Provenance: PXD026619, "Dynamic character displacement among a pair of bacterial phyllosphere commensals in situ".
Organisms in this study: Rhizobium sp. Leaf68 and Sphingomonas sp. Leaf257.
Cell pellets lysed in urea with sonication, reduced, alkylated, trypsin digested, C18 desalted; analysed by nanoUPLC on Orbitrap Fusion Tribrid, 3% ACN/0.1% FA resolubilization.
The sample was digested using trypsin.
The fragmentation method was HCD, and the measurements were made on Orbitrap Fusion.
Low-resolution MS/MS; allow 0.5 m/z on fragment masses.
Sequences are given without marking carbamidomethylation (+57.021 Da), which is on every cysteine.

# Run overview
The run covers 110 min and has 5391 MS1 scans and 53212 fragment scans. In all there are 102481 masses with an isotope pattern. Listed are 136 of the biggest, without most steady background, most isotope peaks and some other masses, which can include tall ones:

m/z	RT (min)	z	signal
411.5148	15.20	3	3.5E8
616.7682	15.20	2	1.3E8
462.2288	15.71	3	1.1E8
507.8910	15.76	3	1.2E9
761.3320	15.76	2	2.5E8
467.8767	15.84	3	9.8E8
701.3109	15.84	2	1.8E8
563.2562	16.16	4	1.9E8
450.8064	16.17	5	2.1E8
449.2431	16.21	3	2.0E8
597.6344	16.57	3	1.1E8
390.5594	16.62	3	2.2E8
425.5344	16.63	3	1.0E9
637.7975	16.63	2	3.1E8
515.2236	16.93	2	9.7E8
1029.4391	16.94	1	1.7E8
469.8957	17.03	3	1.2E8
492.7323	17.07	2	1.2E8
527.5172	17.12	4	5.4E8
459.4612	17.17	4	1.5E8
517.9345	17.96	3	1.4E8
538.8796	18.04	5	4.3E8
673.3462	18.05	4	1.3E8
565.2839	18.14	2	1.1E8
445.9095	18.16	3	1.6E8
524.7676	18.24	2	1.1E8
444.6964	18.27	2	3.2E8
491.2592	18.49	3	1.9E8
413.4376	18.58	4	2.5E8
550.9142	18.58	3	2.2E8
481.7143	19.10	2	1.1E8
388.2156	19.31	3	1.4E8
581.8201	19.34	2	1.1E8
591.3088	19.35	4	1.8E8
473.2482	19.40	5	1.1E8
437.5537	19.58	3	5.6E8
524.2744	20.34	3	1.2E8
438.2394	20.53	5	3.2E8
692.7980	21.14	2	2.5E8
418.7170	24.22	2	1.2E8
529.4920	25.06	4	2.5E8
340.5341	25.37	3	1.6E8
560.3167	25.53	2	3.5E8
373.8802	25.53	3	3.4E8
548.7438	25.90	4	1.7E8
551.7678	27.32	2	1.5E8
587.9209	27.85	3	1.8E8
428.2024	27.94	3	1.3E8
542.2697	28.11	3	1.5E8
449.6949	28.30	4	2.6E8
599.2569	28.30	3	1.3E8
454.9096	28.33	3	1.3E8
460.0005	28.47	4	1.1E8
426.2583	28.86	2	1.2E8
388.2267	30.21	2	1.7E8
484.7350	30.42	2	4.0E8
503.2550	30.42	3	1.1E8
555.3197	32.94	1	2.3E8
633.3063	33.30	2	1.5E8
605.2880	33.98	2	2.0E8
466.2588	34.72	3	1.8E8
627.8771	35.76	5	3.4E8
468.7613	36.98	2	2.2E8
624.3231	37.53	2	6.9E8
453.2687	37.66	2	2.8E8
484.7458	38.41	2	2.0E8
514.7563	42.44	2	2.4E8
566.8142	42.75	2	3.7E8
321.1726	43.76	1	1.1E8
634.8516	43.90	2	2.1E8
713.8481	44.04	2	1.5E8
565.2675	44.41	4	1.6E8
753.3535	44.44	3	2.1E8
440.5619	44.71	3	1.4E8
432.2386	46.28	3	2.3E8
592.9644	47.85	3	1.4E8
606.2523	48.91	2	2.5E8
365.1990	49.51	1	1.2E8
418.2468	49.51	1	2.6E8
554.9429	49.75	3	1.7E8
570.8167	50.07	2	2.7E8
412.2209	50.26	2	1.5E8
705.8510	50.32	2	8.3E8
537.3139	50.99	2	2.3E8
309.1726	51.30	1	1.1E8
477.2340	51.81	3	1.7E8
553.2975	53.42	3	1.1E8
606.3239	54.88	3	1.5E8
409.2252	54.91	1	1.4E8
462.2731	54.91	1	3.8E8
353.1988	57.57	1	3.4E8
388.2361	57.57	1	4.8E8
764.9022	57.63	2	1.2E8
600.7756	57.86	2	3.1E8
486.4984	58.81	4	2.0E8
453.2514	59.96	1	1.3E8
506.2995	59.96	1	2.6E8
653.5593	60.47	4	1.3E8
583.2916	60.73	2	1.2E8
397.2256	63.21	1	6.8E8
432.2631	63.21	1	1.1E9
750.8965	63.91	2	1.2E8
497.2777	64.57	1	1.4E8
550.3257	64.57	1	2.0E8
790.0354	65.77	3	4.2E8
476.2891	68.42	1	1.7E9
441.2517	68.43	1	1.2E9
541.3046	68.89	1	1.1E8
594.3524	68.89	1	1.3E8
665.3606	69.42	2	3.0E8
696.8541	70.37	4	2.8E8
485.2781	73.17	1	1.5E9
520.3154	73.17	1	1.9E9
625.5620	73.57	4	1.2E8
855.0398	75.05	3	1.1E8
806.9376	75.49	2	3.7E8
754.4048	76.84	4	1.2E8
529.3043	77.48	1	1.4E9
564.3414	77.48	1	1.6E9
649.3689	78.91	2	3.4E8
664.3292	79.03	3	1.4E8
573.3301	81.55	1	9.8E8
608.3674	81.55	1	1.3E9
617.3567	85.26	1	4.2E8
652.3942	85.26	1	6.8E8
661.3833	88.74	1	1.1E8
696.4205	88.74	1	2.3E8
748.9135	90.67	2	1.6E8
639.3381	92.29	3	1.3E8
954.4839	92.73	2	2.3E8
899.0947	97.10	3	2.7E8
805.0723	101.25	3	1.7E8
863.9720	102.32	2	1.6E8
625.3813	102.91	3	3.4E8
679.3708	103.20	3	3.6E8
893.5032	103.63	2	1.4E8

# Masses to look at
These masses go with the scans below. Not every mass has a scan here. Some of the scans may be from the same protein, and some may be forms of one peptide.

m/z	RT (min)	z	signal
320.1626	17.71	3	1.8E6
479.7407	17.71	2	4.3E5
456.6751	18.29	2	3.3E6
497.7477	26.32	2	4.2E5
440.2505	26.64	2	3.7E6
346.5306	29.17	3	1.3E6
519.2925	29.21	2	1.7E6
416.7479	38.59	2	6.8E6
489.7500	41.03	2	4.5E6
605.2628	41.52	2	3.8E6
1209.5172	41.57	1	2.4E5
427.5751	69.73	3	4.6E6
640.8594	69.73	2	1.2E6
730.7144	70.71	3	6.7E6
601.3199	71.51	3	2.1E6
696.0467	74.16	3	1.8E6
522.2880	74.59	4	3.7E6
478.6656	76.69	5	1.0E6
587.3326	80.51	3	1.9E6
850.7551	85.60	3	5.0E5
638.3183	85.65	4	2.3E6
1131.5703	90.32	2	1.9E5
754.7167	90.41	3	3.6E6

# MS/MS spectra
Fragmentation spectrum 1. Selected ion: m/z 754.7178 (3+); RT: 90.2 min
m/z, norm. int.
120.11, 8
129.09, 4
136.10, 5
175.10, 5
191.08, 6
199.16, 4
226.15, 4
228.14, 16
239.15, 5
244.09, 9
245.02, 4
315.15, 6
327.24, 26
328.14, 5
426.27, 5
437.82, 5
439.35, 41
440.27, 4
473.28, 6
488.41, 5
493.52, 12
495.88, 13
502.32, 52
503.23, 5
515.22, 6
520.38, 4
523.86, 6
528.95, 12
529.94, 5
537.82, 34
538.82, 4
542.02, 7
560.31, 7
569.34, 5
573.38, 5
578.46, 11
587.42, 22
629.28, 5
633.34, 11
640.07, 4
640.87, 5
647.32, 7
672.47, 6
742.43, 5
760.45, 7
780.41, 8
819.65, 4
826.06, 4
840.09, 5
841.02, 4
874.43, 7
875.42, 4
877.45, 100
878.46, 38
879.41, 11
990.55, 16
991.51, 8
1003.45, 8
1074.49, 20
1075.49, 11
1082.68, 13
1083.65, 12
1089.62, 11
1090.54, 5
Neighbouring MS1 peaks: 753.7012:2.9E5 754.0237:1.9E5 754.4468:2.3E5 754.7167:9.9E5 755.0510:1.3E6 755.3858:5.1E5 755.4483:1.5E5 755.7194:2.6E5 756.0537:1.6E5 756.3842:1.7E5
Top candidate: THSYASLNEAVVLPFCQIGR
Confidence in the match: 99%
Protein: Glucose-1-phosphate adenylyltransferase (glgC, A0A147J6S2, Sphingomonas sanguinis)
Peak labels: immonium Y (136.10); y1 (175.10); b2 (239.15); y3-H2O (327.24); b8 2+ (437.82); y7 2+ (439.35); y4 (473.28); y8 2+ (495.88); b9 2+ (502.32); b10-H2O 2+ (528.95); b10 2+ (537.82); b5 (560.31); b11-H2O 2+ (578.46); b11 2+ (587.42); b6-H2O (629.28); y5 (633.34); b6 (647.32); b7 (760.45); y6 (780.41); b8 (874.43); b8 13C (875.42); y7 (877.45); y7 13C (878.46); y8 (990.55); y8 13C (991.51); b9 (1003.45); b10 (1074.49); b10 13C (1075.49); y9 (1089.62); y9 13C (1090.54)

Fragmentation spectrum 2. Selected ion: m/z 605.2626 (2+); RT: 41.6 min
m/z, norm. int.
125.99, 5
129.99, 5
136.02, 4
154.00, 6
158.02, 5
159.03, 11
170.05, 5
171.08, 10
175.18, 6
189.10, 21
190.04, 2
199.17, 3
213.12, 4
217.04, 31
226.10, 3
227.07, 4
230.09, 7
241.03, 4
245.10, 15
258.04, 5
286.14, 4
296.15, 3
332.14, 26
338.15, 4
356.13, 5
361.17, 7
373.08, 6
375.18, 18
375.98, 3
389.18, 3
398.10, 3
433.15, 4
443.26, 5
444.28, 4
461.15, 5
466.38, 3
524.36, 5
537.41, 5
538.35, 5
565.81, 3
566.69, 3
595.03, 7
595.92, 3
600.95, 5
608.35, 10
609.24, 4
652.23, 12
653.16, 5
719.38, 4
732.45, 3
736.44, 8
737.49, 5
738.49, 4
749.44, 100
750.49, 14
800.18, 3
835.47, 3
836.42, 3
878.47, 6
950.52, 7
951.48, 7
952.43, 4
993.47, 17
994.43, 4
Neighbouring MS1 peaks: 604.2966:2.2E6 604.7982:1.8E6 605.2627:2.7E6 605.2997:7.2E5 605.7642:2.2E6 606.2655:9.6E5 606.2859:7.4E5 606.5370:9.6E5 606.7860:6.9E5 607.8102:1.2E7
Top candidate: SEDEPGAYWR
Confidence in the match: 99%
Protein: Glucose-1-phosphate adenylyltransferase (glgC, A0A147J6S2, Sphingomonas sanguinis)
Peak labels: immonium Y (136.02); immonium W (159.03); y1 (175.18); a2 (189.10); b2-H2O (199.17); b2 (217.04); b3 (332.14); y2 (361.17); y6 2+ (375.18); a4 (433.15); b4-H2O (443.26); b4 (461.15); y3 (524.36); y5 (652.23); y5 13C (653.16); y6-NH3 (732.45); y6 (749.44); y6 13C (750.49); y7 (878.47); y8 (993.47); y8 13C (994.43)

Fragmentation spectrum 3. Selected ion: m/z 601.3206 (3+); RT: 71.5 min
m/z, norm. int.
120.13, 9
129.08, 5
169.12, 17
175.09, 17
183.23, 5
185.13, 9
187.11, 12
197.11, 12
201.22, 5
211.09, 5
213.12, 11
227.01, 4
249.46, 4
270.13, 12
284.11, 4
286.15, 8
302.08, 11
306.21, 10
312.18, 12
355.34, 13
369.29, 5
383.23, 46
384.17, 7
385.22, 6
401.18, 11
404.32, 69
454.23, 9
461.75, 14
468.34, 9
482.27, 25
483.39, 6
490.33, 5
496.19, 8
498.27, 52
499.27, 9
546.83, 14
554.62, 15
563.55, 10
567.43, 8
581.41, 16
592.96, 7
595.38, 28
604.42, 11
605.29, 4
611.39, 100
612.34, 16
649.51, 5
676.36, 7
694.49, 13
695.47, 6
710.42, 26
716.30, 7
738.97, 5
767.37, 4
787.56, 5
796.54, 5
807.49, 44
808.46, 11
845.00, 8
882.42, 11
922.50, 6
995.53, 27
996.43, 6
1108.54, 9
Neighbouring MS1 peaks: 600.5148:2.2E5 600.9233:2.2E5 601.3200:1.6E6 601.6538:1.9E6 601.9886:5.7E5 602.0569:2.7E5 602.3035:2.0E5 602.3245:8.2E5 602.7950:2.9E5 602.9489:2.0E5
Top candidate: IPDGLVVGEDPVLDAHR
Confidence in the match: 99%
Protein: Glucose-1-phosphate adenylyltransferase (glgC, A0A147J6S2, Sphingomonas sanguinis)
Peak labels: y1 (175.09); a2 (183.23); b2 (211.09); y5 2+ (306.21); y2 (312.18); y3 or b4 (383.23); y7 2+ (404.32); y8 2+ (461.75); b5 (496.19); y4 (498.27); y4 13C (499.27); b11 2+ (546.83); y10 2+ (554.62); b6 (595.38); y11 2+ (604.42); y5 (611.39); y5 13C (612.34); b7-H2O (676.36); b7 (694.49); b7 13C (695.47); y14 2+ (738.97); y15-H2O 2+ (787.56); y15 2+ (796.54); y7 (807.49); y7 13C (808.46); y16 2+ (845.00); y8 (922.50); b10 (995.53); b10 13C (996.43); y10 (1108.54)

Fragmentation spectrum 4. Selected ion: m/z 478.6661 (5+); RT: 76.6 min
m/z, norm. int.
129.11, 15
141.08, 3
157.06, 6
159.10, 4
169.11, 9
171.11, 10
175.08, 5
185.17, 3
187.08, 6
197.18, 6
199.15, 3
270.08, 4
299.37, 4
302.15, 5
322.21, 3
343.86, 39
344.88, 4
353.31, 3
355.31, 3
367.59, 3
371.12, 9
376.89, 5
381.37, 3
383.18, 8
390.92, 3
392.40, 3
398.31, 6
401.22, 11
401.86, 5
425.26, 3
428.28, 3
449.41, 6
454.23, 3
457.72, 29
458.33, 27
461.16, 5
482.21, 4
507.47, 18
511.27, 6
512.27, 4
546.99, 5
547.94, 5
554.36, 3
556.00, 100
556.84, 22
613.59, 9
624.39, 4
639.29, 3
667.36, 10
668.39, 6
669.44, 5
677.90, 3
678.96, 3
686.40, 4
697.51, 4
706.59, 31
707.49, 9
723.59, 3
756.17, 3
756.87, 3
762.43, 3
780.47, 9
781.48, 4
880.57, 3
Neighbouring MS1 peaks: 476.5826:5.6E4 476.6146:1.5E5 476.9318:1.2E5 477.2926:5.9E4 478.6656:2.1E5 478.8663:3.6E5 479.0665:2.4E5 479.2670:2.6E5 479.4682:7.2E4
Top candidate: GVKIPDGLVVGEDPVLDAHRFR
Confidence in the match: 99%
Protein: Glucose-1-phosphate adenylyltransferase (glgC, A0A147J6S2, Sphingomonas sanguinis)
Peak labels: a2 (129.11); y1 (175.08); y2 (322.21); y5 2+ (343.86); b4 (398.31); y6 2+ (401.22); y7 2+ (457.72); y8 2+ (507.47); y9 2+ (556.00); y10 2+ (613.59); b7 (667.36); y11 2+ (677.90); y5 (686.40); y12 2+ (706.59); b8-H2O (762.43); b8 (780.47); b8 13C (781.48)

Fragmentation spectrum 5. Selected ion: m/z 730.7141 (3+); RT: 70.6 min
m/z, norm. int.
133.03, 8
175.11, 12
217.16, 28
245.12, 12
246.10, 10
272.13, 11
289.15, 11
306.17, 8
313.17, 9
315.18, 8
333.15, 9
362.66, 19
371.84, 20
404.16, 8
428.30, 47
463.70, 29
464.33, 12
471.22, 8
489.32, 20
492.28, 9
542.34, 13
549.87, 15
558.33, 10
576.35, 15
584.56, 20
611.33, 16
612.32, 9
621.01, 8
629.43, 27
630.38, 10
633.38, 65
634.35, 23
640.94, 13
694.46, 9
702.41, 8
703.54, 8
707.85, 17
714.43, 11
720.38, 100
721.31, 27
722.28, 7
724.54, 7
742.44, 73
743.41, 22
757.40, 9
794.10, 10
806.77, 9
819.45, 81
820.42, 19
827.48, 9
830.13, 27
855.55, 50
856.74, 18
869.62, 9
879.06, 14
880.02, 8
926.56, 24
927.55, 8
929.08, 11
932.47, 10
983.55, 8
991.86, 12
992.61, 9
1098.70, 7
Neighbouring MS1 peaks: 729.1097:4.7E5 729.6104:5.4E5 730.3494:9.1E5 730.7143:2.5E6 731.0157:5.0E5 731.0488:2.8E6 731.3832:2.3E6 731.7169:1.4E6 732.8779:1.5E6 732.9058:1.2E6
Top candidate: RGSAVASLIAGDCIVSGSSINR
Confidence in the match: 99%
Protein: Glucose-1-phosphate adenylyltransferase (glgC, A0A147J6S2, Sphingomonas sanguinis)
Peak labels: y1 (175.11); y2 (289.15); b7-H2O 2+ (306.17); b7 2+ (315.18); b8 2+ (371.84); b9 2+ (428.30); b5 or y4-H2O (471.22); y4 (489.32); b11 2+ (492.28); b6 (542.34); b12 2+ (549.87); y5-H2O (558.33); y5 (576.35); b7-H2O (611.33); b13-H2O 2+ (621.01); b7 (629.43); b7 13C (630.38); y6 (633.38); y6 13C (634.35); y7-H2O (702.41); a8 (714.43); y7 (720.38); y7 13C (721.31); b8-H2O (724.54); b8 (742.44); b8 13C (743.41); y8 (819.45); y8 13C (820.42); b9 (855.55); b9 13C (856.74); b10 (926.56); b10 13C (927.55); y9 (932.47); b11 (983.55); b12 (1098.70)

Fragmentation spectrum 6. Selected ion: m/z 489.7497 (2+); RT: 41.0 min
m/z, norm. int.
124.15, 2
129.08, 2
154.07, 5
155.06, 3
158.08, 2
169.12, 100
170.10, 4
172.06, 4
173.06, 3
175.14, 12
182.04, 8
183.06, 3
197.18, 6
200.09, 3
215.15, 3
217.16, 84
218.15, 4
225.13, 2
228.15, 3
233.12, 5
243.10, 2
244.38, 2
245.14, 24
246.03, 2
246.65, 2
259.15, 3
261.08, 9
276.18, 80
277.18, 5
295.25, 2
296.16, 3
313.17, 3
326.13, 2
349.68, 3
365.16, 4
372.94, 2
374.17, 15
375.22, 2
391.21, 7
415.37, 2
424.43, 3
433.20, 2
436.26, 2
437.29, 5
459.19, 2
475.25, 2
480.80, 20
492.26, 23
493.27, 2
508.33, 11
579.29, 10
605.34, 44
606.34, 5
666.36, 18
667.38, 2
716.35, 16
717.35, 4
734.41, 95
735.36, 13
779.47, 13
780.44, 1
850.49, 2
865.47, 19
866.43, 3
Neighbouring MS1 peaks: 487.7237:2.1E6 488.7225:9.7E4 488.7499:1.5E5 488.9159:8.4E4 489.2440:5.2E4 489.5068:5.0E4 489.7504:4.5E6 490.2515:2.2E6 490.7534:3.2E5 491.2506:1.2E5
Top candidate: LMELTDTR
Confidence in the match: 99%
Protein: Glucose-1-phosphate adenylyltransferase (glgC, A0A147J6S2, Sphingomonas sanguinis)
Peak labels: y1-NH3 (158.08); y1 (175.14); a2 (217.16); b2 (245.14); y4 2+ (246.65); y2-NH3 (259.15); y2 (276.18); b3 (374.17); b3 13C (375.22); y3 (391.21); y4-NH3 (475.25); precursor-H2O 2+ (480.80); y4 (492.26); y4 13C (493.27); y5 (605.34); y5 13C (606.34); y6-H2O (716.35); y6 (734.41); y6 13C (735.36); y7 (865.47); y7 13C (866.43)

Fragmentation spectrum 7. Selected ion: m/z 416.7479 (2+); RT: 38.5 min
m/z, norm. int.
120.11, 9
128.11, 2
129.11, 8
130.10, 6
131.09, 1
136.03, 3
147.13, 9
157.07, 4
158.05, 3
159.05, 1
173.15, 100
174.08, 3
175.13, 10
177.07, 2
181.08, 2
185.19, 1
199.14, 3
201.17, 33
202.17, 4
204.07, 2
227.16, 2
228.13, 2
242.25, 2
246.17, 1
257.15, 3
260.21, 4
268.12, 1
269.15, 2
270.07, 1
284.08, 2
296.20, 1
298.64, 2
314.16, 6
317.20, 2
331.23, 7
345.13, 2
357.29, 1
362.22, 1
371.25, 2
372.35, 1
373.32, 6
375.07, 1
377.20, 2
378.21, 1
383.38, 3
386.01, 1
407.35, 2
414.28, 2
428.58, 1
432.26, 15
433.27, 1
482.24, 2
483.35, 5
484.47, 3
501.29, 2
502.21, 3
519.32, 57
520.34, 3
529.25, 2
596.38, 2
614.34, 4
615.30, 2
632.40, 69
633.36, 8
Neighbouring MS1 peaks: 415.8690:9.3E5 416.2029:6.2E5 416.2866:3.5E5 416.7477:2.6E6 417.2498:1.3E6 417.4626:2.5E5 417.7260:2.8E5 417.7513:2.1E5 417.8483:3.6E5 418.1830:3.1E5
Top candidate: SLLSTGVR
Confidence in the match: 98%
Protein: Glucose-1-phosphate adenylyltransferase (glgC, A0A147J6S2, Sphingomonas sanguinis)
Peak labels: a2 (173.15); y1 (175.13); b2 (201.17); y2-NH3 (257.15); y5 2+ (260.21); y3 (331.23); y4 (432.26); y4 13C (433.27); y5-H2O (501.29); y5 (519.32); y5 13C (520.34); y6-H2O (614.34); y6 (632.40); y6 13C (633.36)

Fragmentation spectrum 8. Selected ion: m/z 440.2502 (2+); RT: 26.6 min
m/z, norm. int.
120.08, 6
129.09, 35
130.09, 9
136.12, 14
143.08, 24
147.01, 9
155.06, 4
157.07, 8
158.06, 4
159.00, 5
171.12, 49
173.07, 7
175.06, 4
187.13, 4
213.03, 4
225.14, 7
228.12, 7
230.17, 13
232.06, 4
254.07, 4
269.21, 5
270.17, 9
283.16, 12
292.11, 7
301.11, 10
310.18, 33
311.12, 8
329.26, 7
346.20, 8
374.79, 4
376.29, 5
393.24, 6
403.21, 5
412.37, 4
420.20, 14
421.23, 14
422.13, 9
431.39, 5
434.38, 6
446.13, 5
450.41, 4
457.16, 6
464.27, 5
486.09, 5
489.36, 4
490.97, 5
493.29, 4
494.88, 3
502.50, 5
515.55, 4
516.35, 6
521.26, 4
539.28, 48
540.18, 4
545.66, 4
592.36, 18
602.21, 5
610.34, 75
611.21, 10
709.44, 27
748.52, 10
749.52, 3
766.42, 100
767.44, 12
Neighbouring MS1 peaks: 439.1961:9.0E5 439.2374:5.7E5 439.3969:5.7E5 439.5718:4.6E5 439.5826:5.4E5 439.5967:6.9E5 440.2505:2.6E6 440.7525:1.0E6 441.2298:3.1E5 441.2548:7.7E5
Top candidate: IGVATQYK
Confidence in the match: 99%
Protein: Glucose-1-phosphate adenylyltransferase (glgC, A0A147J6S2, Sphingomonas sanguinis)
Peak labels: y1-H2O (129.09); immonium Y (136.12); a2 (143.08); y1 (147.01); b2 (171.12); b3 (270.17); y2 (310.18); y6-H2O 2+ (346.20); y3-H2O (420.20); y3-NH3 (421.23); y4-H2O (521.26); y4 (539.28); y4 13C (540.18); y5-H2O (592.36); y5 (610.34); y5 13C (611.21); y6 (709.44); y7 (766.42); y7 13C (767.44)

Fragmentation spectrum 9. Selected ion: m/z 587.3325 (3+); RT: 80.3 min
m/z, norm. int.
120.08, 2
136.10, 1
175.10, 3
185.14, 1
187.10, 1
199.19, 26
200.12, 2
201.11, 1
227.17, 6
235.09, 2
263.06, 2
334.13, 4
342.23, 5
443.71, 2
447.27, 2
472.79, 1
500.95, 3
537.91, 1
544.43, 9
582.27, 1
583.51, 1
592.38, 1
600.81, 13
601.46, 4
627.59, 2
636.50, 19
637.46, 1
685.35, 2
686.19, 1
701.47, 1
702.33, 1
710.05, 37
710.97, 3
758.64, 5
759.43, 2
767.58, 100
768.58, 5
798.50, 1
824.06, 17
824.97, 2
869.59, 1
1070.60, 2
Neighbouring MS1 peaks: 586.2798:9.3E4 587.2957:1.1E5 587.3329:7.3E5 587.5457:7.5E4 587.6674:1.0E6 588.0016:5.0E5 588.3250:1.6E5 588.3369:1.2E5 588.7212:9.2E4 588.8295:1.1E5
Top candidate: IIDFALSNAINSGIRR
Confidence in the match: 85%
Alternatives: IIDFALSNALNSGIRR - 15%
Protein: Glucose-1-phosphate adenylyltransferase (glgC, A0A147J6S2, Sphingomonas sanguinis)
Peak labels, taking the likeliest candidate: y1 (175.10); a2 (199.19); b2 (227.17); y9 3+ (334.13); b3 (342.23); y9 2+ (500.95); y10 2+ (544.43); y11 2+ (600.81); y12 2+ (636.50); y6-NH3 (685.35); y6-NH3 13C (686.19); y13 2+ (710.05); y14-H2O 2+ (758.64); y14 2+ (767.58); y15 2+ (824.06)

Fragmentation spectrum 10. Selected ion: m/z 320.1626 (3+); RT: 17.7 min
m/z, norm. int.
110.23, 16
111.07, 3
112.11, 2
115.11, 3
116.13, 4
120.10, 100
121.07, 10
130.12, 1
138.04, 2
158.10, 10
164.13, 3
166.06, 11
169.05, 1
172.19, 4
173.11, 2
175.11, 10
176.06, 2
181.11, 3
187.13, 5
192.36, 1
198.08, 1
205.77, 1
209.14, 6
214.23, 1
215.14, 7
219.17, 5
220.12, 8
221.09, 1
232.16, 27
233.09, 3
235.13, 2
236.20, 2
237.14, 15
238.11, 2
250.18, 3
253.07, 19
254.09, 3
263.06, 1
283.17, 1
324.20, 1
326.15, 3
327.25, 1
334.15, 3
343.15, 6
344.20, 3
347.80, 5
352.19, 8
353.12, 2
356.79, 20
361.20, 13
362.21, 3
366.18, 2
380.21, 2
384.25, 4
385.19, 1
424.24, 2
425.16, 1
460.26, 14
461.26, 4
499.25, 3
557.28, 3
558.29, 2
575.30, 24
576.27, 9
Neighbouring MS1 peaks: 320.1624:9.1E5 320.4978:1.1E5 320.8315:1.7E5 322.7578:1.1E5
Top candidate: FVHDVEGR
Confidence in the match: 99%
Protein: Glucose-1-phosphate adenylyltransferase (glgC, A0A147J6S2, Sphingomonas sanguinis)
Peak labels: immonium H (110.23); immonium F (120.10); y1-NH3 (158.10); y1 (175.11); y2-NH3 (215.14); a2 (219.17); y2 (232.16); b4 2+ (250.18); y3-H2O (343.15); y6 2+ (356.79); y3 (361.20); y3 13C (362.21); b3-H2O (366.18); b3 (384.25); b3 13C (385.19); y4 (460.26); y4 13C (461.26); b4 (499.25); y5 (575.30); y5 13C (576.27)

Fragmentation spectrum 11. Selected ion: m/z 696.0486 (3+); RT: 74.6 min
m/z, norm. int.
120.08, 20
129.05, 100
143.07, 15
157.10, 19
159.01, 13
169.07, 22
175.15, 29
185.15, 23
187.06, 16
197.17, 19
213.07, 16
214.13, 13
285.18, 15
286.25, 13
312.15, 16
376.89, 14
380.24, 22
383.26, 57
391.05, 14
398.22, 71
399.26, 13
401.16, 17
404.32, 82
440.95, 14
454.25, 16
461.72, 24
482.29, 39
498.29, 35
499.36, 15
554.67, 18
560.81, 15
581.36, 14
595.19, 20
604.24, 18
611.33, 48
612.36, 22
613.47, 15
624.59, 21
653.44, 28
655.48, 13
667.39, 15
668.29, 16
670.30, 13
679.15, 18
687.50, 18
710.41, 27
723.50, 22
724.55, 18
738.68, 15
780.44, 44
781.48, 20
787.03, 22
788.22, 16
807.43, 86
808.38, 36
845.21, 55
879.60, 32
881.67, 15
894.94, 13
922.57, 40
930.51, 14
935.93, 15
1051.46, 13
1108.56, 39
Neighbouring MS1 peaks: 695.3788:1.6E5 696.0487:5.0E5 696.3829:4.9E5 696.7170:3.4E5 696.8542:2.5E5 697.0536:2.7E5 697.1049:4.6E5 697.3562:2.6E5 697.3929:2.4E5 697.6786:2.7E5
Against scan 3, the neutral mass is about 284.18 Da heavier. Shared peaks include that scan's y7, y7 2+, y8, y8 2+, y10, y10 2+, y11 2+ and y16 2+. Moved by the same mass: scan 3's b5 to 780.44 (b8 here), b6 to 879.60 (b9 here).
Top candidate: GVKIPDGLVVGEDPVLDAHR
Confidence in the match: 99%
Protein: Glucose-1-phosphate adenylyltransferase (glgC, A0A147J6S2, Sphingomonas sanguinis)
Peak labels: a2 (129.05); b3 2+ (143.07); b2 or y1-H2O (157.10); y1 (175.15); b3 (285.18); y2 (312.15); b4-H2O (380.24); y3 (383.26); b8 2+ (391.05); b4 (398.22); b4 13C (399.26); y7 2+ (404.32); y8 2+ (461.72); y4 (498.29); y4 13C (499.36); y10 2+ (554.67); y11 2+ (604.24); y5 (611.33); y5 13C (612.36); b7 (667.39); y6 (710.41); b15 2+ (738.68); b8 (780.44); b8 13C (781.48); y7 (807.43); y7 13C (808.38); y16 2+ (845.21); b9 (879.60); y8 (922.57); y9 (1051.46); y10 (1108.56)

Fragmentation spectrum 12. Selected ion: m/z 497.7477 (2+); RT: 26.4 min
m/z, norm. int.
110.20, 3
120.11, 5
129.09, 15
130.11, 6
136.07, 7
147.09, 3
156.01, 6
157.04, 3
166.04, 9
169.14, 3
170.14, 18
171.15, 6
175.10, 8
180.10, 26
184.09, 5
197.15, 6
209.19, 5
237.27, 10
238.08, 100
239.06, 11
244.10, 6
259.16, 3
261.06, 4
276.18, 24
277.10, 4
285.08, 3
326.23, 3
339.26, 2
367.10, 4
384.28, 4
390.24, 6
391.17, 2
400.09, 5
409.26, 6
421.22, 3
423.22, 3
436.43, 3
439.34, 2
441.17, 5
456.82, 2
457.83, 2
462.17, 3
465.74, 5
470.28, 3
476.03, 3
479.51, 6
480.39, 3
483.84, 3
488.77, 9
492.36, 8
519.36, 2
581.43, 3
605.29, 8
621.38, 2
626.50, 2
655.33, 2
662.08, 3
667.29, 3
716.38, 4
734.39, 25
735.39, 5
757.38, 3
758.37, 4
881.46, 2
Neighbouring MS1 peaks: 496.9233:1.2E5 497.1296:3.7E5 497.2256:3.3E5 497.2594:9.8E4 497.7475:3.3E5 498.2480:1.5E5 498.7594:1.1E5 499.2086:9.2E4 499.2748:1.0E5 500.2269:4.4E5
Relative to scan 6, this peptide measures about 16.00 Da heavier. Shared peaks include scan 6's y1, y2, y3, y4, y5 and y6. Moved by the same mass: that scan's b2 to 261.06, b3 to 390.24, y7 to 881.46.
Top candidate: LM[+15.9949]ELTDTR
Confidence in the match: 98%
Protein: Glucose-1-phosphate adenylyltransferase (glgC, A0A147J6S2, Sphingomonas sanguinis)
Peak labels: y1 (175.10); y4-H2O 2+ (238.08); y2-NH3 (259.16); b2 (261.06); y2 (276.18); b3 (390.24); y3 (391.17); precursor-H2O 2+ (488.77); y4 (492.36); y5 (605.29); y6-H2O (716.38); y6 (734.39); y6 13C (735.39); y7 (881.46)

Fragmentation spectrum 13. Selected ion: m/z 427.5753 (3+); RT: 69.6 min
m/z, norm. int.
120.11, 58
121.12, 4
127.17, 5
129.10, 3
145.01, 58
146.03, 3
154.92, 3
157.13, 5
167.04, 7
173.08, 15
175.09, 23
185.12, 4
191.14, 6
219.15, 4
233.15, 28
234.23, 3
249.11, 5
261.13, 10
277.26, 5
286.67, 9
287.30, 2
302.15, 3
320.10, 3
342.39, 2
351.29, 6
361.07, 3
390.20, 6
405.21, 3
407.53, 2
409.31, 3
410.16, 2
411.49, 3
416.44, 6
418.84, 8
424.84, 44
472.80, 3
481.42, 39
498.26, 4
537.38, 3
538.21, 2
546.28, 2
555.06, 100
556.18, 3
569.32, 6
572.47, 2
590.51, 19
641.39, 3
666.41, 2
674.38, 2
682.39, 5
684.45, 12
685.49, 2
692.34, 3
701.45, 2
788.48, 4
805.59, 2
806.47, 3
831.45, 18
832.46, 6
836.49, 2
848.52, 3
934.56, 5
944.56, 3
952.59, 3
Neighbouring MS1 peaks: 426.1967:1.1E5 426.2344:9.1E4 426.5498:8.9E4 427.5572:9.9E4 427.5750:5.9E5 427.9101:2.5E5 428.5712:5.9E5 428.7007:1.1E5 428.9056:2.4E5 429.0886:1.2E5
Top candidate: TAFLFEQLRR
Confidence in the match: 99%
Protein: Glucose-1-phosphate adenylyltransferase (glgC, A0A147J6S2, Sphingomonas sanguinis)
Peak labels: immonium F (120.11); a2 (145.01); b2 (173.08); y1 (175.09); y4 2+ (286.67); b3-H2O (302.15); b3 (320.10); y5 2+ (351.29); y6 2+ (424.84); y7 2+ (481.42); y8 2+ (555.06); y4 (572.47); y9 2+ (590.51); y5-NH3 (684.45); y5-NH3 13C (685.49); y5 (701.45); y6-NH3 (831.45); y6-NH3 13C (832.46); y6 (848.52)

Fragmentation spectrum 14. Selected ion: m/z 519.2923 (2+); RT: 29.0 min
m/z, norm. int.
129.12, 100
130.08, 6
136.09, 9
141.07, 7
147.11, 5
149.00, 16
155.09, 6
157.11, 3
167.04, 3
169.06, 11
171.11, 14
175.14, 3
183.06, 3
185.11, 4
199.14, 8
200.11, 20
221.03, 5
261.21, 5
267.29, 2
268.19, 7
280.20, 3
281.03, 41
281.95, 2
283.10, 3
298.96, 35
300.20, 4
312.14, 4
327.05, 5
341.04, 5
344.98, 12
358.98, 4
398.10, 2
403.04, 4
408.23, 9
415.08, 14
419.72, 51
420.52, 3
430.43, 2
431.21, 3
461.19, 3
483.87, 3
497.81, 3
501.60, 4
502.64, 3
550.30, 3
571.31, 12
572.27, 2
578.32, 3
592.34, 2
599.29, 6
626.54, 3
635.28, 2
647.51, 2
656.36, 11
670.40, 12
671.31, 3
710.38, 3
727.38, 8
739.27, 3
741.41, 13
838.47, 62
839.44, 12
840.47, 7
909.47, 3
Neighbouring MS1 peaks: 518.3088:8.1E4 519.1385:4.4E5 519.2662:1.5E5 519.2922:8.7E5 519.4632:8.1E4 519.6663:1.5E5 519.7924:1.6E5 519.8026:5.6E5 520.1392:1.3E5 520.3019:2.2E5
Top candidate: AKPAVYFGGK
Confidence in the match: 99%
Protein: Glucose-1-phosphate adenylyltransferase (glgC, A0A147J6S2, Sphingomonas sanguinis)
Peak labels: y1-H2O (129.12); immonium Y (136.09); y1 (147.11); b2-NH3 (183.06); b2 (200.11); y3 (261.21); b3-NH3 (280.20); y4 (408.23); y8 2+ (419.72); y5 (571.31); y5 13C (572.27); y6 (670.40); y6 13C (671.31); y7 (741.41); y8 (838.47); y8 13C (839.44)

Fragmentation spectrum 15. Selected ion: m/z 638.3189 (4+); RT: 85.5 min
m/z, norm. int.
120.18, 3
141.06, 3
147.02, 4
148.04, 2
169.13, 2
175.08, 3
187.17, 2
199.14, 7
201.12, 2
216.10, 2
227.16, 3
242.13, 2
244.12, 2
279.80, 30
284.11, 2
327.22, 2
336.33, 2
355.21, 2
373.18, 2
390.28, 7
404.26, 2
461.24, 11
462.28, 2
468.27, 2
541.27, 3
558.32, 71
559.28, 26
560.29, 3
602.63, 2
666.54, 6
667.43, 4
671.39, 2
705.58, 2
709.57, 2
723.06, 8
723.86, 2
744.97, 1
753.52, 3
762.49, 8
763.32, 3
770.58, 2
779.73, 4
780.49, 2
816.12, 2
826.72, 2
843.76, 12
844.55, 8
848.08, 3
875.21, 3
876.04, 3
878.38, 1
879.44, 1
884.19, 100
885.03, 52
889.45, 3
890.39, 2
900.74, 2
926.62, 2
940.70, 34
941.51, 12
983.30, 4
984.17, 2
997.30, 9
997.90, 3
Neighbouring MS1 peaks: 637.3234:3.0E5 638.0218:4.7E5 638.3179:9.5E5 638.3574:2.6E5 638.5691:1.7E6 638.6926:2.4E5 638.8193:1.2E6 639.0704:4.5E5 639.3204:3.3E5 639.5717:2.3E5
Top candidate: GWNFLRDERNESFDILPASQR
Confidence in the match: 98%
Protein: Glucose-1-phosphate adenylyltransferase (glgC, A0A147J6S2, Sphingomonas sanguinis)
Peak labels: immonium F (120.18); y1 (175.08); a2 (216.10); b2 (244.12); y5 2+ (279.80); y3 (390.28); y4 (461.24); y4 13C (462.28); y5-NH3 (541.27); y5 (558.32); y5 13C (559.28); y6 (671.39); b14 2+ (884.19); b7 (889.45); b7 13C (890.39); b15 2+ (940.70); b16 2+ (997.30)

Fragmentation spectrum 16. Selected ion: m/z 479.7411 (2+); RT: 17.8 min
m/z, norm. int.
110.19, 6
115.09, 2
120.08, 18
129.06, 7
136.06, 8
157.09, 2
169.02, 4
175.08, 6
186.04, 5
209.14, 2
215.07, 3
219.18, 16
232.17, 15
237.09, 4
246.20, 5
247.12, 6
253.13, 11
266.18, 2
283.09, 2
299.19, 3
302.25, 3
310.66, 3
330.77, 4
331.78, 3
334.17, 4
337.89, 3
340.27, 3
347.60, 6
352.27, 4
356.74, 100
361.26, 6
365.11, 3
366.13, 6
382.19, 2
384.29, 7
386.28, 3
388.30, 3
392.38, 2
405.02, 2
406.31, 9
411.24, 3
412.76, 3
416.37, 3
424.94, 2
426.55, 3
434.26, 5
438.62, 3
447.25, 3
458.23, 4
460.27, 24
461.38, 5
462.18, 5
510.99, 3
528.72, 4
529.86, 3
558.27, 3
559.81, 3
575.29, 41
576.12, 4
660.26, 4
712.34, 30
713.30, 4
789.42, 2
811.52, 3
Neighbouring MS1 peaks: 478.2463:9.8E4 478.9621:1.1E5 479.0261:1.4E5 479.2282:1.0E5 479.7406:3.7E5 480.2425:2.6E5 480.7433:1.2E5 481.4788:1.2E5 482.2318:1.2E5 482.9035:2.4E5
Same neutral mass as scan 10, in a different charge state and at about the same time. Recurring here: scan 10's b3, y1, y2, y3, y4, y5 and y6 2+.
Top candidate: FVHDVEGR
Confidence in the match: 99%
Protein: Glucose-1-phosphate adenylyltransferase (glgC, A0A147J6S2, Sphingomonas sanguinis)
Peak labels: y1-H2O (157.09); y1 (175.08); a2 (219.18); y2 (232.17); b2 (247.12); y6 2+ (356.74); y3 (361.26); b3-H2O (366.13); b3 (384.29); y7 2+ (406.31); y4 (460.27); y4 13C (461.38); y5-NH3 (558.27); y5 (575.29); y5 13C (576.12); y6 (712.34); y6 13C (713.30); y7 (811.52)

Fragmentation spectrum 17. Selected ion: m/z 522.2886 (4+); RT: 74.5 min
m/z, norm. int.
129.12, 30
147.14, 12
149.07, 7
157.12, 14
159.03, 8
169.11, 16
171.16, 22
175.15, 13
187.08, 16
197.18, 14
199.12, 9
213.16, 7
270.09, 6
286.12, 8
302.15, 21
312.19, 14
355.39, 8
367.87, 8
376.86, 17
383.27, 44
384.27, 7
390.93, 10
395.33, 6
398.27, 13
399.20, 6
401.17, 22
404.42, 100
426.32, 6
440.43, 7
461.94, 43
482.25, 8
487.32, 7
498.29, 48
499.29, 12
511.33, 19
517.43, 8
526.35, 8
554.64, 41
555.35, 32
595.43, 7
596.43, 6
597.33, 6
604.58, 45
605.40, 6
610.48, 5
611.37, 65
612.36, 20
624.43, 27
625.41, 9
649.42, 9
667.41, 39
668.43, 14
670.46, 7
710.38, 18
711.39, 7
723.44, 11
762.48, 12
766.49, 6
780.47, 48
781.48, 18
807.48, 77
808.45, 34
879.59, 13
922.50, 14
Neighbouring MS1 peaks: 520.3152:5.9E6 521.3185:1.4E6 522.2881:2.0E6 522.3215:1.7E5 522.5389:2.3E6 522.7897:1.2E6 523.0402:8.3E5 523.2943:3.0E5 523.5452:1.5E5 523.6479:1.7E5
Same neutral mass as scan 11, in a different charge state and at about the same time. Recurring here: that scan's y5, y6, y7, y7 2+, y8, y8 2+, y10 2+ and y11 2+.
Top candidate: GVKIPDGLVVGEDPVLDAHR
Confidence in the match: 99%
Protein: Glucose-1-phosphate adenylyltransferase (glgC, A0A147J6S2, Sphingomonas sanguinis)
Peak labels: a2 (129.12); b2 or y1-H2O (157.12); y1 (175.15); y2 (312.19); y3 (383.27); y3 13C (384.27); b8 2+ (390.93); b4 (398.27); y7 2+ (404.42); b9 2+ (440.43); y8 2+ (461.94); y4 (498.29); y4 13C (499.29); y9 2+ (526.35); y10 2+ (554.64); y11 2+ (604.58); b6 (610.48); y5 (611.37); y5 13C (612.36); b7-H2O (649.42); b7 (667.41); b7 13C (668.43); y6 (710.38); y6 13C (711.39); b8-H2O (762.48); b8 (780.47); b8 13C (781.48); y7 (807.48); y7 13C (808.45); b9 (879.59); y8 (922.50)

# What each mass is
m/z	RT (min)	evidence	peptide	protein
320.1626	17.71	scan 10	FVHDVEGR	glgC
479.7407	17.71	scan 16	FVHDVEGR	glgC
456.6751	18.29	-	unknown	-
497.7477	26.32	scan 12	LM[+15.9949]ELTDTR	glgC
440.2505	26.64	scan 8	IGVATQYK	glgC
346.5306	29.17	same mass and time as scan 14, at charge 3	AKPAVYFGGK	glgC
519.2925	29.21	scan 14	AKPAVYFGGK	glgC
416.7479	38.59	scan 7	SLLSTGVR	glgC
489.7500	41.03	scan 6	LMELTDTR	glgC
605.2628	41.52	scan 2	SEDEPGAYWR	glgC
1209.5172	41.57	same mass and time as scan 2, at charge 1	SEDEPGAYWR	glgC
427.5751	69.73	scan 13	TAFLFEQLRR	glgC
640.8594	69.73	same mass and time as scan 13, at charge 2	TAFLFEQLRR	glgC
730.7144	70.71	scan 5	RGSAVASLIAGDCIVSGSSINR	glgC
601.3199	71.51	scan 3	IPDGLVVGEDPVLDAHR	glgC
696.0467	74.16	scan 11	GVKIPDGLVVGEDPVLDAHR	glgC
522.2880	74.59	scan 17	GVKIPDGLVVGEDPVLDAHR	glgC
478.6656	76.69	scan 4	GVKIPDGLVVGEDPVLDAHRFR	glgC
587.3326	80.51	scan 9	IIDFALSNAINSGIRR	glgC
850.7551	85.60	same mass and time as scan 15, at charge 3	GWNFLRDERNESFDILPASQR	glgC
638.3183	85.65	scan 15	GWNFLRDERNESFDILPASQR	glgC
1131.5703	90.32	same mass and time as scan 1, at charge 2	THSYASLNEAVVLPFCQIGR	glgC
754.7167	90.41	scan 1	THSYASLNEAVVLPFCQIGR	glgC

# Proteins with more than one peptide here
- Scans 1, 2, 3, 4, 5, 6, 7, 8, 9, 10, 11, 12, 13, 14, 15, 16 and 17: 14 peptides of Glucose-1-phosphate adenylyltransferase (glgC, A0A147J6S2, Sphingomonas sanguinis). These scans cover residues 26-43, 46-69, 80-100, 213-222, 259-268, 311-368 and 380-401 of its 420 residues.